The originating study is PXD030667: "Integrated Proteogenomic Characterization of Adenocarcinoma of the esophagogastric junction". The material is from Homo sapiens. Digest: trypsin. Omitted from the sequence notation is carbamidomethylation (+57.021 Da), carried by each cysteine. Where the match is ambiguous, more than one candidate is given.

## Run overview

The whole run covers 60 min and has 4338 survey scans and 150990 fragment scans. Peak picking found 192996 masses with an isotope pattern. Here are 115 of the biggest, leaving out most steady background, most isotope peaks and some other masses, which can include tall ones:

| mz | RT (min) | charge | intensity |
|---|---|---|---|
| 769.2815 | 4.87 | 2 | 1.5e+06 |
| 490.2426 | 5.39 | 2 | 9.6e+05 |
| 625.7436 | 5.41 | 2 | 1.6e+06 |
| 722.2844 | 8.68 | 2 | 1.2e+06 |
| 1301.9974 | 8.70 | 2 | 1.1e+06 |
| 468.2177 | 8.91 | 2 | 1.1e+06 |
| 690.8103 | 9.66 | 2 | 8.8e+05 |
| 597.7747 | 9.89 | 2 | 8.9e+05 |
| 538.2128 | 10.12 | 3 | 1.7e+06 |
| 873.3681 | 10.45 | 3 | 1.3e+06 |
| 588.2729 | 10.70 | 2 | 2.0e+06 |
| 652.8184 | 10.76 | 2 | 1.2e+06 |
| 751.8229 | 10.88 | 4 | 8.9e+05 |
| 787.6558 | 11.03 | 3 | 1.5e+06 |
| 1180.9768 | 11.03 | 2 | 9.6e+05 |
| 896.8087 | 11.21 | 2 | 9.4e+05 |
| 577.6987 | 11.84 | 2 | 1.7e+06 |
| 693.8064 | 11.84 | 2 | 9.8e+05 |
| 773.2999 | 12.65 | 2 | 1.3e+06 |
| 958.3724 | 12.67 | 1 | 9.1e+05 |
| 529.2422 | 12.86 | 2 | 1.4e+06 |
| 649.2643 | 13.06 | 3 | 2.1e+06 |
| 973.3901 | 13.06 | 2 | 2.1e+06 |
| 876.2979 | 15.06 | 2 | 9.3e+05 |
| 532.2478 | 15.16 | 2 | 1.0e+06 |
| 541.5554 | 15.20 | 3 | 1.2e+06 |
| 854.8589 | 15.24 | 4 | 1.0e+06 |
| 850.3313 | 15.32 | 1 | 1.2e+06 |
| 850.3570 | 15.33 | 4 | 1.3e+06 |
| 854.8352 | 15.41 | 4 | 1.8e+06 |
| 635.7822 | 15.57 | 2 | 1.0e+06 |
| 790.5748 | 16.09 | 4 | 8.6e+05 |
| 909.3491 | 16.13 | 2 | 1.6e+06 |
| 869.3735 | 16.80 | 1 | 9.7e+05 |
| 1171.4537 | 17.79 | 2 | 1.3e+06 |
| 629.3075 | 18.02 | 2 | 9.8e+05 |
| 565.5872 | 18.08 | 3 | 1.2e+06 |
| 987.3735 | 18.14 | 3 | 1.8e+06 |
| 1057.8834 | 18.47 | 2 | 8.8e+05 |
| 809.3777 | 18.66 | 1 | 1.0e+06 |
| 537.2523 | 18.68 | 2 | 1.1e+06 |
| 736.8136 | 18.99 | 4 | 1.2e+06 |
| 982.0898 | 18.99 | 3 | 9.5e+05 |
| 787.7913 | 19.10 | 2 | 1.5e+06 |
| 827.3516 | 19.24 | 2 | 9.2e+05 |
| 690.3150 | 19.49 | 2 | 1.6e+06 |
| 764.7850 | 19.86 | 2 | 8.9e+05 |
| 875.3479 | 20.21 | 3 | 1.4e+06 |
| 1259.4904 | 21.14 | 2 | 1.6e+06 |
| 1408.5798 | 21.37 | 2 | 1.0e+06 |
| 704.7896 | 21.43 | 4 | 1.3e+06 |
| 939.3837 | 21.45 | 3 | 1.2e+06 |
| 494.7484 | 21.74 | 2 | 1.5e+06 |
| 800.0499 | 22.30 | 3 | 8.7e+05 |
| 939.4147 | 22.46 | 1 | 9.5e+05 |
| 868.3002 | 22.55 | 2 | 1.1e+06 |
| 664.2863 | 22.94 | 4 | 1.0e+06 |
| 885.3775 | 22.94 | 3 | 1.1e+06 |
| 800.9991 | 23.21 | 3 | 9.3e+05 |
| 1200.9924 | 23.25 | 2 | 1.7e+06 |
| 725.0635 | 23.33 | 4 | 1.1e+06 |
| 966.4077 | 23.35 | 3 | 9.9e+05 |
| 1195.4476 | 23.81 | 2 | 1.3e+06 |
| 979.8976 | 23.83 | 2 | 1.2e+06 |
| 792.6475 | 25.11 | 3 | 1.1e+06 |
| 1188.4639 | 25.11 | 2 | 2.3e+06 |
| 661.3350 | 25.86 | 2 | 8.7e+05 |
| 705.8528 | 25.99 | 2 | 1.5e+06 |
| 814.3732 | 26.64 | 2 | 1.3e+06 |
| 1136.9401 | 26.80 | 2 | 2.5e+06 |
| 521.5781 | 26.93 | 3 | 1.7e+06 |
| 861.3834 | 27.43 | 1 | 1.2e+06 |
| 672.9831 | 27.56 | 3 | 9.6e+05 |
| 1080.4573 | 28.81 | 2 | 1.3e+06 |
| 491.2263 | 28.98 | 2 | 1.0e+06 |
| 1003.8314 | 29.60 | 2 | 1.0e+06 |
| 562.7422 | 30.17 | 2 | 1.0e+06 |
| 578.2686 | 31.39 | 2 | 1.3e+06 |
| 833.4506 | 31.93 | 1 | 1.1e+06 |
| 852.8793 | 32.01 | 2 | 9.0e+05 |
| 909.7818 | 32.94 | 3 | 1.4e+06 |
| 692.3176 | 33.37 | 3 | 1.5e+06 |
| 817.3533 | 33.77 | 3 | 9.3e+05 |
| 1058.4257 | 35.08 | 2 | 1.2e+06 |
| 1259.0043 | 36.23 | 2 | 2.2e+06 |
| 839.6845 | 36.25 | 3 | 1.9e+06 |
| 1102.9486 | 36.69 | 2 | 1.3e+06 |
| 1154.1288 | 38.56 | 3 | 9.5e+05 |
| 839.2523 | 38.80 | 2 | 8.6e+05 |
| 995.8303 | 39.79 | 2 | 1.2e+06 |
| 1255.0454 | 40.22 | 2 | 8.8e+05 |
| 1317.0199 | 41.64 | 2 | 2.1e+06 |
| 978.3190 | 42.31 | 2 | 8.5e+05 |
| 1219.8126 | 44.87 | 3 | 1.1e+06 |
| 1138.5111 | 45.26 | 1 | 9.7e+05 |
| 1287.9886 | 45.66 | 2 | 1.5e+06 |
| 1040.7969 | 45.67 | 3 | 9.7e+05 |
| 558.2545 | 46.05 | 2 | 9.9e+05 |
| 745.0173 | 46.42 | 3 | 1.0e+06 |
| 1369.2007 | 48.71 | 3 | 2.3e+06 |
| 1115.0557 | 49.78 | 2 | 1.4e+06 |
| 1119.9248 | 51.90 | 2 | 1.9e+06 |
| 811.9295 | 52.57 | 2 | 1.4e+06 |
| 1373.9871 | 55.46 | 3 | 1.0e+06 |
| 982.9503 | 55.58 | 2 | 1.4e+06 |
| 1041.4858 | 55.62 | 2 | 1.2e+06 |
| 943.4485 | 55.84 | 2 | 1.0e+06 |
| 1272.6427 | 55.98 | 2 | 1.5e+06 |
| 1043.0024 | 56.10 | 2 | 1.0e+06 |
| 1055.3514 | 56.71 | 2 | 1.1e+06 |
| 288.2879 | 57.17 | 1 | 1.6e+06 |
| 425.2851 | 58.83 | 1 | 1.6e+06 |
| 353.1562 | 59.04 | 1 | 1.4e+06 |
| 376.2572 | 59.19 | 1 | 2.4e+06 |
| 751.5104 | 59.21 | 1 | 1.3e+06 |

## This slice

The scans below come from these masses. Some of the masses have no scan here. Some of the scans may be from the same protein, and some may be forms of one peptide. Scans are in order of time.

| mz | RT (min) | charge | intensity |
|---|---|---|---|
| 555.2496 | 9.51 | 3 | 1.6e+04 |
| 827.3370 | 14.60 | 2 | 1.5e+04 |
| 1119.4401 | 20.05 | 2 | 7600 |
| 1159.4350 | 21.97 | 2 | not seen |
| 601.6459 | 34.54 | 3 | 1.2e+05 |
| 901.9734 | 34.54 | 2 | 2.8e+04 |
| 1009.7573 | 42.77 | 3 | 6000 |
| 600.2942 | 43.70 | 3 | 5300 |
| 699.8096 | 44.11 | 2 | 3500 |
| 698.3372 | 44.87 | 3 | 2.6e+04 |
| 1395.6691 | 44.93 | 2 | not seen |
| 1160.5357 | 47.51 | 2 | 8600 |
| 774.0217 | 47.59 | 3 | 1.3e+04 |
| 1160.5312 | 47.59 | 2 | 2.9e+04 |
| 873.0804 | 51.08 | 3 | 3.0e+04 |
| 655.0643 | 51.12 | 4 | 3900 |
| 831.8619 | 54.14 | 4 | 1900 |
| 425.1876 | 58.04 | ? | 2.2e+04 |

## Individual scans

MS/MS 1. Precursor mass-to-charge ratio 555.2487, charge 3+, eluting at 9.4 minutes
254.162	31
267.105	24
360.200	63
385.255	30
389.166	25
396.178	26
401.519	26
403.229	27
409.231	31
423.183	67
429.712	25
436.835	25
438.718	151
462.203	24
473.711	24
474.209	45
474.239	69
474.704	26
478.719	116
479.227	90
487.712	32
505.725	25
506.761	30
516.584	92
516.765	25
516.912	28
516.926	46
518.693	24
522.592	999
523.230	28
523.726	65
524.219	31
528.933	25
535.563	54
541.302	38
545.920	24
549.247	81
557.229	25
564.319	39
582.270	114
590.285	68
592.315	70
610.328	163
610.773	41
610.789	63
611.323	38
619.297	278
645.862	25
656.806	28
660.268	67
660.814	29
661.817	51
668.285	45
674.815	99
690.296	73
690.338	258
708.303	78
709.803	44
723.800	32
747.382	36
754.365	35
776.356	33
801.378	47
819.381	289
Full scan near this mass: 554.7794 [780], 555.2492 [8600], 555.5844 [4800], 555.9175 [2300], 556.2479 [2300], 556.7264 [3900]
Best hit: RPLS[Phospho]SSHEASEGQAK (0.60); RPLSSS[Phospho]HEASEGQAK (0.30); RPLSS[Phospho]SHEASEGQAK (0.10)
Same sequence; the site is what is uncertain.
Peak annotations (best match): p-H3PO4 3+ 522.592, y8 819.381, y6 619.297, y7 690.338, b6-H3PO4 610.328, b8-H3PO4 2+ 438.718, y9 2+ 478.719, b11-H3PO4 2+ 582.270, b13-H3PO4 2+ 674.815, p-H2O 3+ 549.247, b6 708.303, b6-H2O 690.296, b9-H3PO4 2+ 474.239, b7 2+ 423.183, b12-H3PO4 2+ 610.789, y8-H2O 801.378, b7-H3PO4 747.382, b13 2+ 723.800, b8 2+ 487.712, b2 254.162, y13-H3PO4 2+ 656.806, b9 2+ 523.230, y4 403.229

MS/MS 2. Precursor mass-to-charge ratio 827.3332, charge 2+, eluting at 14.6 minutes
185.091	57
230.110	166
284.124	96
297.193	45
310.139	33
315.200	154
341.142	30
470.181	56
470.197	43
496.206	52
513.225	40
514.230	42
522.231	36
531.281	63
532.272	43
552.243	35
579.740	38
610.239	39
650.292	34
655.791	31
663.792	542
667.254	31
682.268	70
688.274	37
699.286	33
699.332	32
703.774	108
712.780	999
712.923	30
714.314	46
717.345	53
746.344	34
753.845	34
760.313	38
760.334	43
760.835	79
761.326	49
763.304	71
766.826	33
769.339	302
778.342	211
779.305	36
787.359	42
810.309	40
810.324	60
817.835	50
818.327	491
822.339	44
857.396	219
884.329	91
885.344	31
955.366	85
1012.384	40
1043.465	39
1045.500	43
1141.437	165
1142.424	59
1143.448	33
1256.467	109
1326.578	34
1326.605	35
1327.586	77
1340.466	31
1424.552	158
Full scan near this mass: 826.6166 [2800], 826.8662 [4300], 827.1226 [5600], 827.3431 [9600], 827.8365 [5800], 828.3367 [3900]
Best hit: QTPADGEAS[Phospho]GESEPAK (0.95); QTPADGEASGES[Phospho]EPAK (0.05)
Same sequence; the site is what is uncertain.
Peak annotations (best match): y14 2+ 712.780, y14-H3PO4 2+ 663.792, p-H2O 2+ 818.327, y9-H3PO4 857.396, p-H3PO4 2+ 778.342, b2 230.110, y11 1141.437, y14 1424.552, y3 315.200, y12 1256.467, y14-H2O 2+ 703.774, PAD internal 284.124, y8 884.329, y9 955.366, y15 2+ 763.304, b7-NH3 682.268, y5 531.281, y7 717.345, b5-NH3 496.206, y15-H3PO4 2+ 714.314, y3-H2O 297.193, b5 513.225, y11-H3PO4 1043.465, y12-H3PO4 2+ 579.740, y11-H3PO4 2+ 522.231, b6-H2O 552.243, y14-H3PO4 1326.578, b3-NH3 310.139, b7 699.286, y7-H2O 699.332, PADG internal 341.142

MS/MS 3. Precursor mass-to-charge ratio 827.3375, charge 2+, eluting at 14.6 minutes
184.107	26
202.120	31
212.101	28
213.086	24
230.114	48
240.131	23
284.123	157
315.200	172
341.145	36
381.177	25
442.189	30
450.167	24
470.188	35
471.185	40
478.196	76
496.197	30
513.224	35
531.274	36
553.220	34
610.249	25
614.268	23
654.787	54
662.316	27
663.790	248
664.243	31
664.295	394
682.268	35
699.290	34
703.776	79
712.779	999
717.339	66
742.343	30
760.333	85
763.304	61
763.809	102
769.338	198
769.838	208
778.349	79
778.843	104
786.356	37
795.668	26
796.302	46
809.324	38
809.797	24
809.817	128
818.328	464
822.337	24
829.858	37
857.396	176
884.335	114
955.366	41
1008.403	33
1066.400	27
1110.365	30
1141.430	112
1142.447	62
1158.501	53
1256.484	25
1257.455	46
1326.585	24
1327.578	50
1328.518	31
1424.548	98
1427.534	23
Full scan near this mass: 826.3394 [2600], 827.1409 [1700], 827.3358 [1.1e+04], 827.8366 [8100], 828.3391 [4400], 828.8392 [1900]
Same precursor as scan 2 and at about the same time. Shared peaks include scan 2's y7, y8, y9, y11, y12, y14, y14 2+ and y15 2+.
Best hit: QTPADGEAS[Phospho]GESEPAK (0.99)
Peak annotations: y14 2+ 712.779, p-H2O 2+ 818.328, y14-H3PO4 2+ 13C 664.295, y14-H3PO4 2+ 663.790, y9-H3PO4 857.396, y3 315.200, PAD internal 284.123, y8 884.335, y11 1141.430, y15 2+ 13C 763.809, y14 1424.548, y14-H2O 2+ 703.776, p-H3PO4 2+ 778.349, y9 2+ 478.196, y7 717.339, y15 2+ 763.304, y12-H3PO4 1158.501, b2 230.114, y9 955.366, y8-H3PO4 786.356, y5 531.274, PADG internal 341.145, b5 513.224, PADGE internal 470.188, b7-NH3 682.268, b7 699.290, b6-NH3 553.220, y13 2+ 664.243, a2 202.120, b5-NH3 496.197, b2-H2O 212.101, y10-H2O 1066.400, y12 1256.484, b4-NH3 381.177, b2-NH3 213.086, y14-H3PO4 1326.585

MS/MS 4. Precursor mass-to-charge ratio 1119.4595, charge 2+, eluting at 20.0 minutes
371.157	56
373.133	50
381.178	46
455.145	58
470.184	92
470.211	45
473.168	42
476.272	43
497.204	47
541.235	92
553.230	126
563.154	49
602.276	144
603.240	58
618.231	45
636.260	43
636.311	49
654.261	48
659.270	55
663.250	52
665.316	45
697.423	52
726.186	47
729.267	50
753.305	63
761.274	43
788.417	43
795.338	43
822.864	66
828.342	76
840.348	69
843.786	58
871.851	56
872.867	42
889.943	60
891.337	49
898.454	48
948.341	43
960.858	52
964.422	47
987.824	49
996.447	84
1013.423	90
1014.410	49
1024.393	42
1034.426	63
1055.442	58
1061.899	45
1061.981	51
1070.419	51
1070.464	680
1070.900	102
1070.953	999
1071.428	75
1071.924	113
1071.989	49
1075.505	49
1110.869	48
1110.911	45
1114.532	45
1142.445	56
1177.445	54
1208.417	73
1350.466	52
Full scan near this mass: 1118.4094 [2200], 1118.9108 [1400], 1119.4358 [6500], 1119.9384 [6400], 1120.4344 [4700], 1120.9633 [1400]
Best hit: [Gln->pyro-Glu]-QTPADGEASGESEPAKGS[Phospho]EEAK (0.90)
Peak annotations: p-H3PO4 2+ 1070.464, y6-H3PO4 602.276, b6 553.230, y20 2+ 1013.423, y9 996.447, y7 828.342, b9 840.348, y17-H3PO4 2+ 822.864, b8 753.305, y21-NH3 2+ 1055.442, y17 2+ 871.851, y9-H3PO4 898.454, y20-H3PO4 2+ 964.422, b4 381.178, y11-H3PO4 1114.532

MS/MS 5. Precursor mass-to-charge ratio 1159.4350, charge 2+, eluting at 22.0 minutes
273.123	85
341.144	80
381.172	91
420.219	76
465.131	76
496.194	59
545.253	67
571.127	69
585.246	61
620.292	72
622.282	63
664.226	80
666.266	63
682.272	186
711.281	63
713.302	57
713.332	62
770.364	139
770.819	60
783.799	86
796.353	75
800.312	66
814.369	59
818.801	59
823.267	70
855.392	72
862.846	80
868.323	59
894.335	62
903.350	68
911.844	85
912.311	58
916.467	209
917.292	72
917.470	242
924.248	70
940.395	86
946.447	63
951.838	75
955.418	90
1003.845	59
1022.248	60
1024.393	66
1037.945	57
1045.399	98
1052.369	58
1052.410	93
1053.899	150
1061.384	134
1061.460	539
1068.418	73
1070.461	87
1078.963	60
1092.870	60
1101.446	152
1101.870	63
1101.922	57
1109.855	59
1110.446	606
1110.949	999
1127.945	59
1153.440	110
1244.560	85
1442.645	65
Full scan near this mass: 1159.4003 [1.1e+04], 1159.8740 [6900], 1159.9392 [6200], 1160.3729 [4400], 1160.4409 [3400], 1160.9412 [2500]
Best hit: [Gln->pyro-Glu]-QTPADGEAS[Phospho]GES[Phospho]EPAKGSEEAK (0.90)
Peak annotations: p-H3PO4 2+ 13C 1110.949, p-H3PO4 2+ 1110.446, y9 13C 917.470, y9 916.467, b7 682.272, b4 381.172, y17 2+ 911.844, y17-H3PO4 2+ 862.846, PADG internal 341.144, S[Phospho]EPA internal 465.131, y6 620.292, y5-H2O 545.253, y12-H3PO4 2+ 622.282, b5 496.194, y15 2+ 818.801

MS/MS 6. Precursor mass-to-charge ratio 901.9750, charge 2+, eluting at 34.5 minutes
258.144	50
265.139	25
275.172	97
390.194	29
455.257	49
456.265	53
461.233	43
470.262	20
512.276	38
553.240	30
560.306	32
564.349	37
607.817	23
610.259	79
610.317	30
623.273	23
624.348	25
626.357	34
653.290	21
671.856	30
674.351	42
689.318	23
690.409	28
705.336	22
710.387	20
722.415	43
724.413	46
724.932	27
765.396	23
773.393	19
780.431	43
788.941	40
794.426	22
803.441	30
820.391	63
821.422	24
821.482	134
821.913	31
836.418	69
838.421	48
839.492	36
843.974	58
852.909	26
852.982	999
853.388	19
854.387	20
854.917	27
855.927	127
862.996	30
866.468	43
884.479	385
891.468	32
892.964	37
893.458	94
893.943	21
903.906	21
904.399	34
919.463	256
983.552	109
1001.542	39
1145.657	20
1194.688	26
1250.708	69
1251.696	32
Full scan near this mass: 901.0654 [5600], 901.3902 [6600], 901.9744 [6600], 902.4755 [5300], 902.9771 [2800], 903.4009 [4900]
Best hit: KES[Phospho]KGPIVPLNVADQK (0.99)
Peak annotations: p-H3PO4 2+ 852.982, y8 884.479, b8 919.463, b8-H3PO4 821.482, y9 983.552, y2 275.172, p-NH3 2+ 893.458, b5 610.259, y12 1250.708, b7 820.391, b2 258.144, b4-H3PO4 455.257, y14-H3PO4 2+ 724.413, y4 461.233, y8-H2O 866.468, b7-H3PO4 722.415, y6 674.351, y15-H3PO4 2+ 788.941, b5-H3PO4 512.276, p-H2O 2+ 892.964, a8 891.468, y5 560.306, b4 553.240, b12 2+ 671.856, PLNVAD internal 610.317, y3 390.194, b11-H3PO4 1145.657, y14 2+ 773.393

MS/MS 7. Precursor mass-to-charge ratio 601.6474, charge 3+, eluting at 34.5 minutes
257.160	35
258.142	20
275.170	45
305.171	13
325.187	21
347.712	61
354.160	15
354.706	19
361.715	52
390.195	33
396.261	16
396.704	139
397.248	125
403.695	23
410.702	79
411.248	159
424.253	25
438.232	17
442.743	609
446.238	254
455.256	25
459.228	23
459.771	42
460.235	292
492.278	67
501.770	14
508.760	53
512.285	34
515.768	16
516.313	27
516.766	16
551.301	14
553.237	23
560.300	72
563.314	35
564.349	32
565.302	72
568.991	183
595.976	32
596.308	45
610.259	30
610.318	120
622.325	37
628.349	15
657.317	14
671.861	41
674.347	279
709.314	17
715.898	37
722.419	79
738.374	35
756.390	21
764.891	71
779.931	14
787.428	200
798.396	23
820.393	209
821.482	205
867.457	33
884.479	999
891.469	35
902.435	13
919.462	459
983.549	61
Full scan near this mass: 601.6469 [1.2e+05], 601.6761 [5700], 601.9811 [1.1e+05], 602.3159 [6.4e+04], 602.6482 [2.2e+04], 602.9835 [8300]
The same neutral mass as scan 6, at another charge and at about the same time. The peaks in common include that scan's b8, b12 2+, y2, y3, y5, y6, y8 and y9.
Best hit: KES[Phospho]KGPIVPLNVADQK (0.99)
Peak annotations: y8 884.479, y8 2+ 442.743, b8 919.462, b8 2+ 460.235, y6 674.347, b7 820.393, b8-H3PO4 821.482, y7 787.428, p-H3PO4 3+ 568.991, b8-H3PO4 2+ 411.248, PLNVAD internal 610.318, b7-H3PO4 722.419, b7 2+ 410.702, b10 2+ 565.302, y5 560.300, b14 2+ 764.891, y9 2+ 492.278, y9 983.549, b9 2+ 508.760, b7-H3PO4 2+ 361.715, p-NH3 3+ 13C 596.308, y2 275.170, b9-H3PO4 2+ 459.771, b12 2+ 671.861, b11 2+ 622.325, b14-H3PO4 2+ 715.898, a8 891.469, y2-H2O 257.160, b5-H3PO4 512.285, y3 390.195, y8-NH3 867.457, p-NH3 3+ 595.976, b5 610.259, b10-H3PO4 2+ 516.313, b4-H3PO4 455.256, VPLN internal 424.253, b4 553.237, PLN internal 325.187, b2 258.142, KGPI internal 396.261, b6 2+ 354.160, y6-NH3 657.317, b15-H3PO4 2+ 779.931, b8-NH3 902.435, b6-H3PO4 2+ 305.171

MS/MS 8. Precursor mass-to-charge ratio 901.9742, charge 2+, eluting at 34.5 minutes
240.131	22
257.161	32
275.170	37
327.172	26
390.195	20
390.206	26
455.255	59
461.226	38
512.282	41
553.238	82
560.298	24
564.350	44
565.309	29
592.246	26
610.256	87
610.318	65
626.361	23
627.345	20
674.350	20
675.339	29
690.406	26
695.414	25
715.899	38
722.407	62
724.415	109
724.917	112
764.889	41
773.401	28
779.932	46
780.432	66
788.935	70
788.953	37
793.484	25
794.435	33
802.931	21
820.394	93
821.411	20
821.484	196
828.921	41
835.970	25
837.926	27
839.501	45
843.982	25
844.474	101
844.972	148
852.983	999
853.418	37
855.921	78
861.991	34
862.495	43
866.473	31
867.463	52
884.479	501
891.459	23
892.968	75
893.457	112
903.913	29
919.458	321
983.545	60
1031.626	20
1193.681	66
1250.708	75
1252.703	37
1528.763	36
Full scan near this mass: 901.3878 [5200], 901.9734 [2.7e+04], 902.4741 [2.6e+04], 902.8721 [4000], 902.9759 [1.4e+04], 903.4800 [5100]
The same precursor as scan 6 and at about the same time. The peaks in common include that scan's y3, y4, y5, y6, y8, y9, y12 and y14 2+.
Best hit: KES[Phospho]KGPIVPLNVADQK (0.99)
Peak annotations: p-H3PO4 2+ 852.983, y8 884.479, b8 919.458, b8-H3PO4 821.484, p-NH3 2+ 893.457, y14-H3PO4 2+ 13C 724.917, y14-H3PO4 2+ 724.415, b7 820.394, b5 610.256, b4 553.238, p-H2O 2+ 892.968, y12 1250.708, y15-H3PO4 2+ 788.935, b15-H3PO4 2+ 13C 780.432, y11 1193.681, PLNVAD internal 610.318, b7-H3PO4 722.407, y9 983.545, b4-H3PO4 455.255, y8-NH3 867.463, b15-H3PO4 2+ 779.932, b15 2+ 828.921, b5-H3PO4 512.282, b14 2+ 764.889, b14-H3PO4 2+ 715.899, y4 461.226, y2 275.170, b14 1528.763, y2-H2O 257.161, y8-H2O 866.473, b10 2+ 565.309, y14 2+ 773.401, y15 2+ 837.926, b5-H2O 592.246, y5 560.298, b2-H2O 240.131, y6 674.350, b10-H3PO4 1031.626, y3 390.195

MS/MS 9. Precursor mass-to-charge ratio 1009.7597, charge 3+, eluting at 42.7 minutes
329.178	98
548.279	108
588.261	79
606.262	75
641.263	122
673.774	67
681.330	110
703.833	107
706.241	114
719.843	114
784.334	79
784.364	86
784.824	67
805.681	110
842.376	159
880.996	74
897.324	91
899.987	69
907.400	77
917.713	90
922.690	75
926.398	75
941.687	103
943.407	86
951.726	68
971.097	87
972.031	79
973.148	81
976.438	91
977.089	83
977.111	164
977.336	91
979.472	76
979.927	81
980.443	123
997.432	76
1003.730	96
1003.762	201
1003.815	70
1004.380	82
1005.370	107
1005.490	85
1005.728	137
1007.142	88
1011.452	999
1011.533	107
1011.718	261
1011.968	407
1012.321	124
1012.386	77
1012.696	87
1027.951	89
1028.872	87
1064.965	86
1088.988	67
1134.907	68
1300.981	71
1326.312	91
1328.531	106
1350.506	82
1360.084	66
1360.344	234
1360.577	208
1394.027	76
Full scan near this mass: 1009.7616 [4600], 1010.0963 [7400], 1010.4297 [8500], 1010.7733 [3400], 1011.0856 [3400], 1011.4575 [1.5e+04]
Best hit: AELHDELEKEPFEDGFANGEEST[Phospho]PTR (0.25); AELHDELEKEPFEDGFANGEES[Phospho]TPTR (0.20); AELHDELEKEPFEDGFANGEESTPT[Phospho]R (0.10)
Same sequence; the site is what is uncertain.
Peak annotations (best match): p-H2O 3+ 1003.762, p-H3PO4 3+ 977.111, y5 641.263, b12 2+ 719.843, y12-NH3 1328.531, b18-NH3 2+ 1027.951, b19 2+ 1064.965, b13 2+ 784.364

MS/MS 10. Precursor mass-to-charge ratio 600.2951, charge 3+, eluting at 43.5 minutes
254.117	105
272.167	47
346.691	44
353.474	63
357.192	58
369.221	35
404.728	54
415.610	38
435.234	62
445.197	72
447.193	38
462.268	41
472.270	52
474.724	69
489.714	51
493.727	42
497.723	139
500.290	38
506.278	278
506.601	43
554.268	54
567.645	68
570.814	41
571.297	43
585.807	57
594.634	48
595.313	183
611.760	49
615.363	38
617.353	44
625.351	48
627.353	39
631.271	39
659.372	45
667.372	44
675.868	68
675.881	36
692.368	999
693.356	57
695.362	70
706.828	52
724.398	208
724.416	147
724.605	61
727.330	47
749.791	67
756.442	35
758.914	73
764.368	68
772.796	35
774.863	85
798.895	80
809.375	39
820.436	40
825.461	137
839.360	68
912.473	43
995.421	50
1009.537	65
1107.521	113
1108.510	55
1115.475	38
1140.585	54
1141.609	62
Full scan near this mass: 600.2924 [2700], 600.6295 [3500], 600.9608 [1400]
Best hit: SPS[Phospho]PPLPTHIPPEPPR (0.90); S[Phospho]PSPPLPTHIPPEPPR (0.10)
Same sequence; the site is what is uncertain.
Peak annotations (best match): y6 692.368, y13 2+ 724.398, y5 595.313, b9 2+ 497.723, b10 1107.521, b3-H3PO4 254.117, y14-H2O 2+ 798.895, y14-H3PO4 2+ 758.914, p-H3PO4 3+ 567.645, b8-H2O 839.360, b14 2+ 764.368, b10-H3PO4 1009.537, b10 2+ 554.268, b13-H2O 2+ 706.828, p-NH3 3+ 594.634, y2 272.167, y12-NH3 2+ 667.372, y6 2+ 346.691, y10 2+ 570.814, y11 2+ 627.353, y12 2+ 675.881, y3 369.221

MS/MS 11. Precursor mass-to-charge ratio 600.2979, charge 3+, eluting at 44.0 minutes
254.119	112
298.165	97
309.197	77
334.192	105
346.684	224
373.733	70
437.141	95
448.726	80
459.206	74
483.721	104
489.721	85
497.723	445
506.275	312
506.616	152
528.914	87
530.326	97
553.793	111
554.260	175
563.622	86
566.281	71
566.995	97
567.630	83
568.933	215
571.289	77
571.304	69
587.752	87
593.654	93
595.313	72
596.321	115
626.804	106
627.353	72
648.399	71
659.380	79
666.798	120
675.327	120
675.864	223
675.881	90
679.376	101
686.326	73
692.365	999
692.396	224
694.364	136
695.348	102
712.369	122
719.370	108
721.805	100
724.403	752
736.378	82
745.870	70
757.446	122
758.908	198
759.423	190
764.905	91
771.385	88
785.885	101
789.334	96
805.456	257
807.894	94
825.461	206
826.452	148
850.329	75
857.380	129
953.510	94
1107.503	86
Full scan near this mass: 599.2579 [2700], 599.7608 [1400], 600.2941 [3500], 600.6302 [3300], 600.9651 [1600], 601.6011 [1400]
The same precursor as scan 10 and at about the same time. Shared peaks include that scan's b10, b10 2+, y5, y6, y6 2+, y11 2+, y12 2+ and y13 2+.
Best hit: SPS[Phospho]PPLPTHIPPEPPR (0.85); S[Phospho]PSPPLPTHIPPEPPR (0.15)
Same sequence; the site is what is uncertain.
Peak annotations (best match): y6 692.365, y13 2+ 724.403, b9 2+ 497.723, y7 805.456, y6 2+ 346.684, y14-H3PO4 2+ 758.908, b10 2+ 554.260, b8 857.380, b11-H3PO4 2+ 553.793, y5 2+ 298.165, y14 2+ 807.894, y12 2+ 675.881, b10 1107.503, p-H3PO4 3+ 567.630, b9-H3PO4 2+ 448.726, PLPTHI internal 659.380, y15 3+ 571.289, y11 2+ 627.353, y5 595.313

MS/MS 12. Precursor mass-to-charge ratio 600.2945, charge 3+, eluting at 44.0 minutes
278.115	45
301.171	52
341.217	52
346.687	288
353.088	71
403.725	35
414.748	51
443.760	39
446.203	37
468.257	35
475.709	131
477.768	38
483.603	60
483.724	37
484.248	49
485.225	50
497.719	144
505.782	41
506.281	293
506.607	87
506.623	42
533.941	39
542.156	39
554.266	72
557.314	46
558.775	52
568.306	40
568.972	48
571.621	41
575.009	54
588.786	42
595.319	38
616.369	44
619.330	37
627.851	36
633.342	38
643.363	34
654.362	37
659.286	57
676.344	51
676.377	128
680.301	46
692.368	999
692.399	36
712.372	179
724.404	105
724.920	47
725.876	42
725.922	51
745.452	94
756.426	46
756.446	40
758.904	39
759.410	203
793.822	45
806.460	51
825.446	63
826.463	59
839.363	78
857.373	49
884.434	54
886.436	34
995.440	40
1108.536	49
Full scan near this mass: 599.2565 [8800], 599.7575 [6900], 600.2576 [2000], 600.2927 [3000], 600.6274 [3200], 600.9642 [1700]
Same precursor as scan 10 and at about the same time. Shared peaks include that scan's b9 2+, b10 2+, y5, y6, y6 2+ and y13 2+.
Best hit: SPS[Phospho]PPLPTHIPPEPPR (0.60); S[Phospho]PSPPLPTHIPPEPPR (0.25)
Same sequence; the site is what is uncertain.
Peak annotations (best match): y6 692.368, y6 2+ 346.687, b8-H3PO4 759.410, b9 2+ 497.719, y13 2+ 724.404, b8-H2O 839.363, b10 2+ 554.266, b6 659.286, b8 857.373, y14-H3PO4 2+ 758.904, y5 595.319

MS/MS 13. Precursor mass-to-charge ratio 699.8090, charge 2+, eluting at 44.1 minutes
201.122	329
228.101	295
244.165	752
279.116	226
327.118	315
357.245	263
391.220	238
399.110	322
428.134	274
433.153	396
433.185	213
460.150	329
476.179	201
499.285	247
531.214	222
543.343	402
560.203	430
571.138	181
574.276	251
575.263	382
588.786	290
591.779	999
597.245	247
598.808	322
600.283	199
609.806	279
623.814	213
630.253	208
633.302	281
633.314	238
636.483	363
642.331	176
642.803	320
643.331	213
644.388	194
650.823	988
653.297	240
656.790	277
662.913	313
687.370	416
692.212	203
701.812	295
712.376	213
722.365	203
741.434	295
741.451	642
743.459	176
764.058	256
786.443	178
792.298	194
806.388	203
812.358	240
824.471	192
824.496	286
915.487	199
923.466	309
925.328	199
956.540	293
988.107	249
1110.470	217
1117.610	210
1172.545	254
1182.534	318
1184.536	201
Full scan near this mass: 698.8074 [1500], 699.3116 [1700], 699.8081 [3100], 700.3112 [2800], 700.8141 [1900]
Best hit: SEEMT[Phospho]PTSVIPK (0.95)
Peak annotations: y10 2+ 591.779, p-H3PO4 2+ 650.823, y2 244.165, y7 741.451, b5-H3PO4 560.203, y5 543.343, y10 1182.534, y8-H3PO4 824.496, y3 357.245, y6 644.388, EEMT[Phospho] internal 571.138

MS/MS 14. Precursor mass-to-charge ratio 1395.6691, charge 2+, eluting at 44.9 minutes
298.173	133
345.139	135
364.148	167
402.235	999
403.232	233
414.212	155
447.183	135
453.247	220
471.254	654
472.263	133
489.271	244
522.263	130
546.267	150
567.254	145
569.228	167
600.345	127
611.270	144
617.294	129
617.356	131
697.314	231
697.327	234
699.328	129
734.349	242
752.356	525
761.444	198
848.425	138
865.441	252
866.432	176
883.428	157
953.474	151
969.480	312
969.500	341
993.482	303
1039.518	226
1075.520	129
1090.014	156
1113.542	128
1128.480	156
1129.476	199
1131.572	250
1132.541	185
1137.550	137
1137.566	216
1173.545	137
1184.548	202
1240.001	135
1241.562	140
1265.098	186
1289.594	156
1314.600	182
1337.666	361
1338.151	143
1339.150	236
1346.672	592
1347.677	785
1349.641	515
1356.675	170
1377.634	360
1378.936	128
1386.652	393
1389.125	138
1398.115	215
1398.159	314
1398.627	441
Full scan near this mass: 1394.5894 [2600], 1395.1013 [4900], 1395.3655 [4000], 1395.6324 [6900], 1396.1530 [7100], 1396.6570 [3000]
Best hit: EGLDISHLQGQEELLSSQEKS[Phospho]PGTK (0.75); EGLDISHLQGQEELLSS[Phospho]QEKSPGTK (0.10)
Same sequence; the site is what is uncertain.
Peak annotations (best match): y4 402.235, y5-H3PO4 471.254, p-H3PO4 2+ 1346.672, b7 752.356, p-H2O 2+ 1386.652, b9 993.482, b8 865.441, b7-H2O 734.349, y6 697.327, y19-H3PO4 2+ 1039.518, y10 13C 1129.476, b16-H2O 2+ 866.432, y5 569.228, y10 1128.480, b12-H2O 1289.594, y11 1241.562, SQE internal 345.139

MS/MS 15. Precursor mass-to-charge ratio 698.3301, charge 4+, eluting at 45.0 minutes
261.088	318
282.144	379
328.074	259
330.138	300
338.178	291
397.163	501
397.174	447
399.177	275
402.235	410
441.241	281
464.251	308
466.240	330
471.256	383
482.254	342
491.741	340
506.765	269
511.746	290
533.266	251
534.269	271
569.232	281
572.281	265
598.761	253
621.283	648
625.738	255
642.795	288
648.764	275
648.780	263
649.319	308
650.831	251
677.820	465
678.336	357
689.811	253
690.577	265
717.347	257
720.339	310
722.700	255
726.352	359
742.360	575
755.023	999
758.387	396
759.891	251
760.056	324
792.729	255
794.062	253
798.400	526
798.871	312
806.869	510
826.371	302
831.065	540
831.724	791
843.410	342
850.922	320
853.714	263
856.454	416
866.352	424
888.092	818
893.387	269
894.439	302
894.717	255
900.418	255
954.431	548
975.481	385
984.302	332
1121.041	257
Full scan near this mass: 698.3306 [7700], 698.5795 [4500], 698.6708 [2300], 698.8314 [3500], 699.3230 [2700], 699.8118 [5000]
Best hit: EGLDISHLQGQEELLSSQEKS[Phospho]PGTK (0.90)
Peak annotations: y20 3+ 755.023, y11 2+ 621.283, y13 2+ 742.360, y8 954.431, y22 3+ 831.065, y14 2+ 806.869, b4-H2O 397.174, y8-H3PO4 856.454, y4 402.235, b9-H2O 975.481, y5-H3PO4 471.256, b3-H2O 282.144, SHLQ internal 466.240, y7 826.371, y5 569.232, y21 3+ 792.729

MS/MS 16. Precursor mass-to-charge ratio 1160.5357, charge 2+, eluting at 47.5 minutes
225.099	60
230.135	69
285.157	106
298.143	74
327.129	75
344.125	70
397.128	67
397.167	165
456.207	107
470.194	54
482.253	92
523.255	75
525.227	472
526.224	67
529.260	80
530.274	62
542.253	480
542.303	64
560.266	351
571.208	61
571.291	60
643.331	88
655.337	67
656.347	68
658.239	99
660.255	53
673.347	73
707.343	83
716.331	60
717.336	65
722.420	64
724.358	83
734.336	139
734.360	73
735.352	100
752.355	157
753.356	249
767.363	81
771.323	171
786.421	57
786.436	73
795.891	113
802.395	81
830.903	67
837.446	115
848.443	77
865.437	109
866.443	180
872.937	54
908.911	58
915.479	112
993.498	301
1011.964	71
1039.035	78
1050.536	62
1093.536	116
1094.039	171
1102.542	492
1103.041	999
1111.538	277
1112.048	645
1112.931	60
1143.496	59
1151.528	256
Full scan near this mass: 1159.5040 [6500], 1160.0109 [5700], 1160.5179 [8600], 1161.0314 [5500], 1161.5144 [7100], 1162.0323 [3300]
Best hit: EGLDISHLQGQEELLSS[Phospho]QEK (0.85)
Peak annotations: p-H3PO4 2+ 13C 1112.048, y5-H3PO4 560.266, b9 993.498, p-H3PO4 2+ 1111.538, p-H2O 2+ 1151.528, y6 771.323, b4-H2O 397.167, b7 752.355, b7-H2O 734.336, a8 837.446, y8-H3PO4 915.479, b8 865.437, y5 658.239, a7 724.358, y7-H3PO4 786.436, y6-H3PO4 673.347, y4 571.208

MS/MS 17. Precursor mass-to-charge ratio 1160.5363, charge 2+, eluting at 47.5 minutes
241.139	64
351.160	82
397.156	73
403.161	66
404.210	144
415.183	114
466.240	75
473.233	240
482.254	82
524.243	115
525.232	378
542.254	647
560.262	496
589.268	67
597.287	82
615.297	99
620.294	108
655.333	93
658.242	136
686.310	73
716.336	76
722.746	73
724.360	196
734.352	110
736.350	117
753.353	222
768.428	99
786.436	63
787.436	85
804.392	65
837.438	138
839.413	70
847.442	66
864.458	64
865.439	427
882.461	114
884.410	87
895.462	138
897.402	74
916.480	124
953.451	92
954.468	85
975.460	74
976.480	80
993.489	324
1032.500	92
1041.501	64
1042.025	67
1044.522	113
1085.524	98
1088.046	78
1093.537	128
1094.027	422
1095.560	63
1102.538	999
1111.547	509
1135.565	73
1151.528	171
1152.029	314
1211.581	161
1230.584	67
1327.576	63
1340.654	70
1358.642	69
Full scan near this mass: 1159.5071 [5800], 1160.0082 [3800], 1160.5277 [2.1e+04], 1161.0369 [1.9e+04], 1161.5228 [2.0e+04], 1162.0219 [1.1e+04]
The same precursor as scan 16 and at about the same time. Recurring here: scan 16's b8, b9 and y5.
Best hit: EGLDISHLQGQEELLSS[Phospho]QEK (0.85)
Peak annotations: p-H3PO4 2+ 1111.547, y5-H3PO4 560.262, b8 865.439, b9 993.489, p-NH3 2+ 1152.029, y4-H3PO4 473.233, p-H2O 2+ 1151.528, y3 404.210, y5 658.242, b4 415.183, y9-H3PO4 1044.522, b7-H2O 734.352, b6 615.297, y16 2+ 953.451, b10-H2O 1032.500, y7 884.410, b6-H2O 597.287, b9-NH3 976.480, SHLQ internal 466.240, y7-H3PO4 786.436, y11 1327.576

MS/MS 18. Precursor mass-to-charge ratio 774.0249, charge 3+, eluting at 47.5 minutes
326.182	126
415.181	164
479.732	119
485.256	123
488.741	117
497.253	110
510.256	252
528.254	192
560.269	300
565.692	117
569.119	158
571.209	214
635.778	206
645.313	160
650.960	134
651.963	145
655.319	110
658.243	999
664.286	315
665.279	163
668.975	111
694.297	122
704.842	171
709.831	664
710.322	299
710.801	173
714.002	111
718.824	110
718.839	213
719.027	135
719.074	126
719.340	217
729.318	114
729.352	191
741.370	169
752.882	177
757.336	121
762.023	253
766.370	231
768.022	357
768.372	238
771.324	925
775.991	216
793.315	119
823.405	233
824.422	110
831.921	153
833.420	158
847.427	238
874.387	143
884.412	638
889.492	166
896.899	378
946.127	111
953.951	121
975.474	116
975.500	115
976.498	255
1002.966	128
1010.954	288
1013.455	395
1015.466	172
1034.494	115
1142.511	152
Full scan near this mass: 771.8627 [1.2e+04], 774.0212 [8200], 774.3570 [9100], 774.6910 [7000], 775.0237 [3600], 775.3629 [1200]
Same neutral mass as scan 16, at another charge and at about the same time. The peaks in common include scan 16's y4, y5 and y6.
Best hit: EGLDISHLQGQEELLSS[Phospho]QEK (0.85); EGLDISHLQGQEELLS[Phospho]SQEK (0.10)
Same sequence; the site is what is uncertain.
Peak annotations (best match): y5 658.243, y6 771.324, b13-H2O 2+ 709.831, y7 884.412, y8 1013.455, y15 2+ 896.899, p-H2O 3+ 768.022, y11 2+ 664.286, y5-H3PO4 560.269, b13-NH3 2+ 710.322, y17 2+ 1010.954, b5-H2O 510.256, b8-H2O 847.427, b15-NH3 2+ 823.405, b14-H2O 2+ 766.370, b13 2+ 13C 719.340, y4 571.209, b13 2+ 718.839, y10 2+ 635.778, p-H3PO4 3+ 741.370, b4 415.181, b12-H2O 2+ 645.313, b15 2+ 831.921, y9 1142.511, EELL internal 485.256, b9-NH3 2+ 488.741, b9-H2O 975.500, b9 2+ 497.253

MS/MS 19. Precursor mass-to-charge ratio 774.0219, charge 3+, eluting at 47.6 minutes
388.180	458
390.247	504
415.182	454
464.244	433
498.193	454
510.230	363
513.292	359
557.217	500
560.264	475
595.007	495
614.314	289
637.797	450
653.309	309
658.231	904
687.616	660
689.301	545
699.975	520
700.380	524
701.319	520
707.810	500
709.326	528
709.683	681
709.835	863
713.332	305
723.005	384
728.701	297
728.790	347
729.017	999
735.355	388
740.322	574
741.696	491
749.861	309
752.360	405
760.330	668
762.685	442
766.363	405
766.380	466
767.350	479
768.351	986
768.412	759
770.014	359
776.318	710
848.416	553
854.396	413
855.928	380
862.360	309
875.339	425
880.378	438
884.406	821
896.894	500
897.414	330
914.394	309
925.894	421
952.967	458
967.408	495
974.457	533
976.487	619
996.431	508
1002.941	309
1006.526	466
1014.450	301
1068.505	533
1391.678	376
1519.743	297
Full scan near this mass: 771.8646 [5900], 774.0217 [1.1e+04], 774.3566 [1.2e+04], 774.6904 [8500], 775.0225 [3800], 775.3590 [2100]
The same precursor as scan 18 and at about the same time. A modification may sit on another residue here, which would move the fragments between the two sites. Shared peaks include that scan's b4, y5, y7 and y15 2+.
Best hit: EGLDISHLQGQEELLS[Phospho]SQEK (0.60); EGLDISHLQGQEELLSS[Phospho]QEK (0.30)
Same sequence; the site is what is uncertain.
Peak annotations (best match): p-NH3 3+ 768.351, y5 658.231, b13-H2O 2+ 709.835, y7 884.406, b9-NH3 976.487, y8-NH3 996.431, y15 2+ 896.894, y5-H3PO4 560.264, b14-H2O 2+ 766.380, b4 415.182, b7 752.360, b18-NH3 2+ 1014.450

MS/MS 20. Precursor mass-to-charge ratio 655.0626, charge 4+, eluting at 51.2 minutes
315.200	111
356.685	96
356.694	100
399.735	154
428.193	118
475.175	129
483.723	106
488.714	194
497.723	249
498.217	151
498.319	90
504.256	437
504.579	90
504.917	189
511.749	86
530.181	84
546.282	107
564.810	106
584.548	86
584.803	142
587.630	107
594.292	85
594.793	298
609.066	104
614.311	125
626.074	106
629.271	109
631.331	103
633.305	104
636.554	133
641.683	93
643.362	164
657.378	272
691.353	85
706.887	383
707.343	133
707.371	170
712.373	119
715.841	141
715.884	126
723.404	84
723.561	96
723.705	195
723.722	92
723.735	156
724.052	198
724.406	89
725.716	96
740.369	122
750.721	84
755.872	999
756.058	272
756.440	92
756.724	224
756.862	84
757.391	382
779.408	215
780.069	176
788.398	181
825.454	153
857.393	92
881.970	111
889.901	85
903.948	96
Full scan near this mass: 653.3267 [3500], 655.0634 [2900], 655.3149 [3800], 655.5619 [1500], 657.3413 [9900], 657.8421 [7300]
Best hit: S[Phospho]PSPPLPTHIPPEPPRT[Phospho]PPFPAK (0.40); SPS[Phospho]PPLPTHIPPEPPRT[Phospho]PPFPAK (0.40); SPSPPLPT[Phospho]HIPPEPPRT[Phospho]PPFPAK (0.10)
Same sequence; the site is what is uncertain.
Peak annotations (best match): y13 2+ 755.872, y13 3+ 504.256, y13-H3PO4 2+ 706.887, y20 3+ 756.058, b9 2+ 497.723, y19 3+ 13C 724.052, b9-H2O 2+ 488.714, b13 2+ 715.841, y12 2+ 707.343, y3 315.200, y15 3+ 587.630, y19 3+ 723.722, b8 857.393, y10 2+ 594.292, y18 3+ 691.353

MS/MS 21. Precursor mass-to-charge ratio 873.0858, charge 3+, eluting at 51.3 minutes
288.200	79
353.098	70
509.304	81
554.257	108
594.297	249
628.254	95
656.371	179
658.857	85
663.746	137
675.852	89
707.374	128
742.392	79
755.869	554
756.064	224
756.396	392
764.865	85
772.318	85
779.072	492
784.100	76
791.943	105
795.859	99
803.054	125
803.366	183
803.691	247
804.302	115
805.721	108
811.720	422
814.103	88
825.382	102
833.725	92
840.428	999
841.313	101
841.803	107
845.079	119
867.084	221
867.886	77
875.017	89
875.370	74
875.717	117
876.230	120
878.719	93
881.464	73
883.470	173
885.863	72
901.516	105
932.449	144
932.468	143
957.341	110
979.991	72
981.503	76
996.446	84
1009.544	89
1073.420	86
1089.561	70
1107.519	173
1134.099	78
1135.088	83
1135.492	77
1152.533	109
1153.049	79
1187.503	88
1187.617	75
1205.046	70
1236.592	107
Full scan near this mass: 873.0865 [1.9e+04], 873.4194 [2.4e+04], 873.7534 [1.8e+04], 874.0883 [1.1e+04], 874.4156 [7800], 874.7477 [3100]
Best hit: S[Phospho]PSPPLPTHIPPEPPRT[Phospho]PPFPAK (0.50); SPS[Phospho]PPLPTHIPPEPPRT[Phospho]PPFPAK (0.10)
Same sequence; the site is what is uncertain.
Peak annotations (best match): p-H3PO4 3+ 840.428, y13 2+ 755.869, y10 2+ 594.297, p-H2O 3+ 867.084, y6 656.371, b10 1107.519, b17-H3PO4 2+ 932.449, b10 2+ 554.257, b10-H3PO4 1009.544, y17 2+ 979.991

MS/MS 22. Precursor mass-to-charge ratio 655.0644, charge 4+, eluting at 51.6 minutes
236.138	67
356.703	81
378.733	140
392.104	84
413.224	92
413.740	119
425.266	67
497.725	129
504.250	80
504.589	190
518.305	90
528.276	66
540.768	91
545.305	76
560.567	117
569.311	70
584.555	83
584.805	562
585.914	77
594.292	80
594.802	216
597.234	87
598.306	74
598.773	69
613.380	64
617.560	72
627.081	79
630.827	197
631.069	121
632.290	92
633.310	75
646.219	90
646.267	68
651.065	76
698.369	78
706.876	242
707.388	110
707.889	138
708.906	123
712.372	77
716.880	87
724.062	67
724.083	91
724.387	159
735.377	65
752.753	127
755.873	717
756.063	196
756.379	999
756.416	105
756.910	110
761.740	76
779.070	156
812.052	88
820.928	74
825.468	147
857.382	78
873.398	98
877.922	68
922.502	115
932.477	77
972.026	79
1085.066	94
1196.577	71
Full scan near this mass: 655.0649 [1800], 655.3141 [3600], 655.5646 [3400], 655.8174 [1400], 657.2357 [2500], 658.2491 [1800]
Against scan 11, the neutral mass is about 818.36 Da heavier. Shared peaks include that scan's b8 and b9 2+. Moved by the same mass, divided by the ion's charge: that scan's y6 2+ to 755.873 (y13 2+ here), y12 2+ to 1085.066 (y19 2+ here).
Best hit: S[Phospho]PSPPLPTHIPPEPPRT[Phospho]PPFPAK (0.50); SPS[Phospho]PPLPTHIPPEPPRT[Phospho]PPFPAK (0.35)
Same sequence; the site is what is uncertain.
Peak annotations (best match): y13 2+ 13C 756.379, y13 2+ 755.873, y13-H3PO4 2+ 706.876, y20 3+ 756.063, b9 2+ 497.725, y19 2+ 1085.066, y13 3+ 504.250, y10 2+ 594.292, b8 857.382, b17-H3PO4 2+ 932.477, y10-H3PO4 2+ 545.305

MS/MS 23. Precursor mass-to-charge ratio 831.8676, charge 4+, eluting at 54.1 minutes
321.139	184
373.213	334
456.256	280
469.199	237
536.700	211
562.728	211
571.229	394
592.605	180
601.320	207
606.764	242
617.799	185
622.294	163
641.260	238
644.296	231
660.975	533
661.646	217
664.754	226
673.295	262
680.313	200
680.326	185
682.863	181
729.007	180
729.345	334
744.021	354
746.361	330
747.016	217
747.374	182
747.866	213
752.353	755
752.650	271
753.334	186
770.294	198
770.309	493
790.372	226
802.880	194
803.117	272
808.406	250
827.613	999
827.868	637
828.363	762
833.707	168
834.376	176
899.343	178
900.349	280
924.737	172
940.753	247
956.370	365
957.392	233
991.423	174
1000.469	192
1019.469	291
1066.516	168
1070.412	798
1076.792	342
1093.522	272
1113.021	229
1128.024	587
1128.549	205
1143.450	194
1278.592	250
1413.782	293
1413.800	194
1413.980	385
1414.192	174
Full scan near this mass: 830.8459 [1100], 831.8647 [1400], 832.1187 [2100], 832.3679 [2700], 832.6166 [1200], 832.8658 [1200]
Best hit: PSLAELHDELEKEPFEDGFANGEEST[Phospho]PTR (0.75); PSLAELHDELEKEPFEDGFANGEES[Phospho]TPTR (0.05)
Same sequence; the site is what is uncertain.
Peak annotations (best match): p-NH3 4+ 827.613, y9 1070.412, b20 3+ 752.353, p-NH3 4+ 13C 827.868, b20 2+ 1128.024, y6 770.309, y10 2+ 571.229, y8 956.370, y3 373.213, b13 2+ 746.361, y4-H3PO4 456.256, y5 641.260, y12-NH3 2+ 664.754, b21 3+ 790.372, y10-NH3 2+ 562.728, b11 2+ 617.799, y5 2+ 321.139, y7 899.343, b16 3+ 622.294

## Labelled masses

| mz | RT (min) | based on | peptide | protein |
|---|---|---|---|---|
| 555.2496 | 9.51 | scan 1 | RPLS[Phospho]SSHEASEGQAK (site uncertain) | PHACTR4 |
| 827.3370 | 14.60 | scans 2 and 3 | QTPADGEAS[Phospho]GESEPAK | SLC12A2 |
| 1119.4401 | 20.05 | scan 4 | [Gln->pyro-Glu]-QTPADGEASGESEPAKGS[Phospho]EEAK | SLC12A2 |
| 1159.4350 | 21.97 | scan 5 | [Gln->pyro-Glu]-QTPADGEAS[Phospho]GES[Phospho]EPAKGSEEAK | SLC12A2 |
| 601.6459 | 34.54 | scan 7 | KES[Phospho]KGPIVPLNVADQK | SLC12A2 |
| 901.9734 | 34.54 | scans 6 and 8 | KES[Phospho]KGPIVPLNVADQK | SLC12A2 |
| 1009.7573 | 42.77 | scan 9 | AELHDELEKEPFEDGFANGEEST[Phospho]PTR (only a guess) | SLC12A2, if the peptide is right |
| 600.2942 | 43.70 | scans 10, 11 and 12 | SPS[Phospho]PPLPTHIPPEPPR (site uncertain) | PHACTR4 |
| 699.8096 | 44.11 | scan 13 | SEEMT[Phospho]PTSVIPK | PHACTR4 |
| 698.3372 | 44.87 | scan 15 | EGLDISHLQGQEELLSSQEKS[Phospho]PGTK | SLC12A2 |
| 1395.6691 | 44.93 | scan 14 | EGLDISHLQGQEELLSSQEKS[Phospho]PGTK (site uncertain) | SLC12A2 |
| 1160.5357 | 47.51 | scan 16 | EGLDISHLQGQEELLSS[Phospho]QEK | SLC12A2 |
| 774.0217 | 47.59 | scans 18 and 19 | EGLDISHLQGQEELLSS[Phospho]QEK (site uncertain) | SLC12A2 |
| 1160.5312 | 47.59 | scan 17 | EGLDISHLQGQEELLSS[Phospho]QEK | SLC12A2 |
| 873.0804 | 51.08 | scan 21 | S[Phospho]PSPPLPTHIPPEPPRT[Phospho]PPFPAK (only a guess) | PHACTR4, if the peptide is right |
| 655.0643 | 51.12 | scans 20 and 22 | S[Phospho]PSPPLPTHIPPEPPRT[Phospho]PPFPAK (site uncertain) | PHACTR4 |
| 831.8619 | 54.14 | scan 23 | PSLAELHDELEKEPFEDGFANGEEST[Phospho]PTR (uncertain) | SLC12A2, if the peptide is right |
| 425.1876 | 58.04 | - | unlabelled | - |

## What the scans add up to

- Scans 1, 10, 11, 12, 13, 20 and 22: 4 peptides of Phosphatase and actin regulator 4 (PHACTR4, Q8IZ21). These scans cover residues 173-187, 342-364 and 490-501 of its 702 residues. Scan 21 may belong here too.
- Scans 2, 3, 4, 5, 6, 7, 8, 14, 15, 16, 17, 18 and 19: 5 peptides of Solute carrier family 12 member 2 (SLC12A2, P55011). These scans cover residues 115-136, 924-948 and 992-1007 of its 1212 residues. Scans 9 and 23 may belong here too.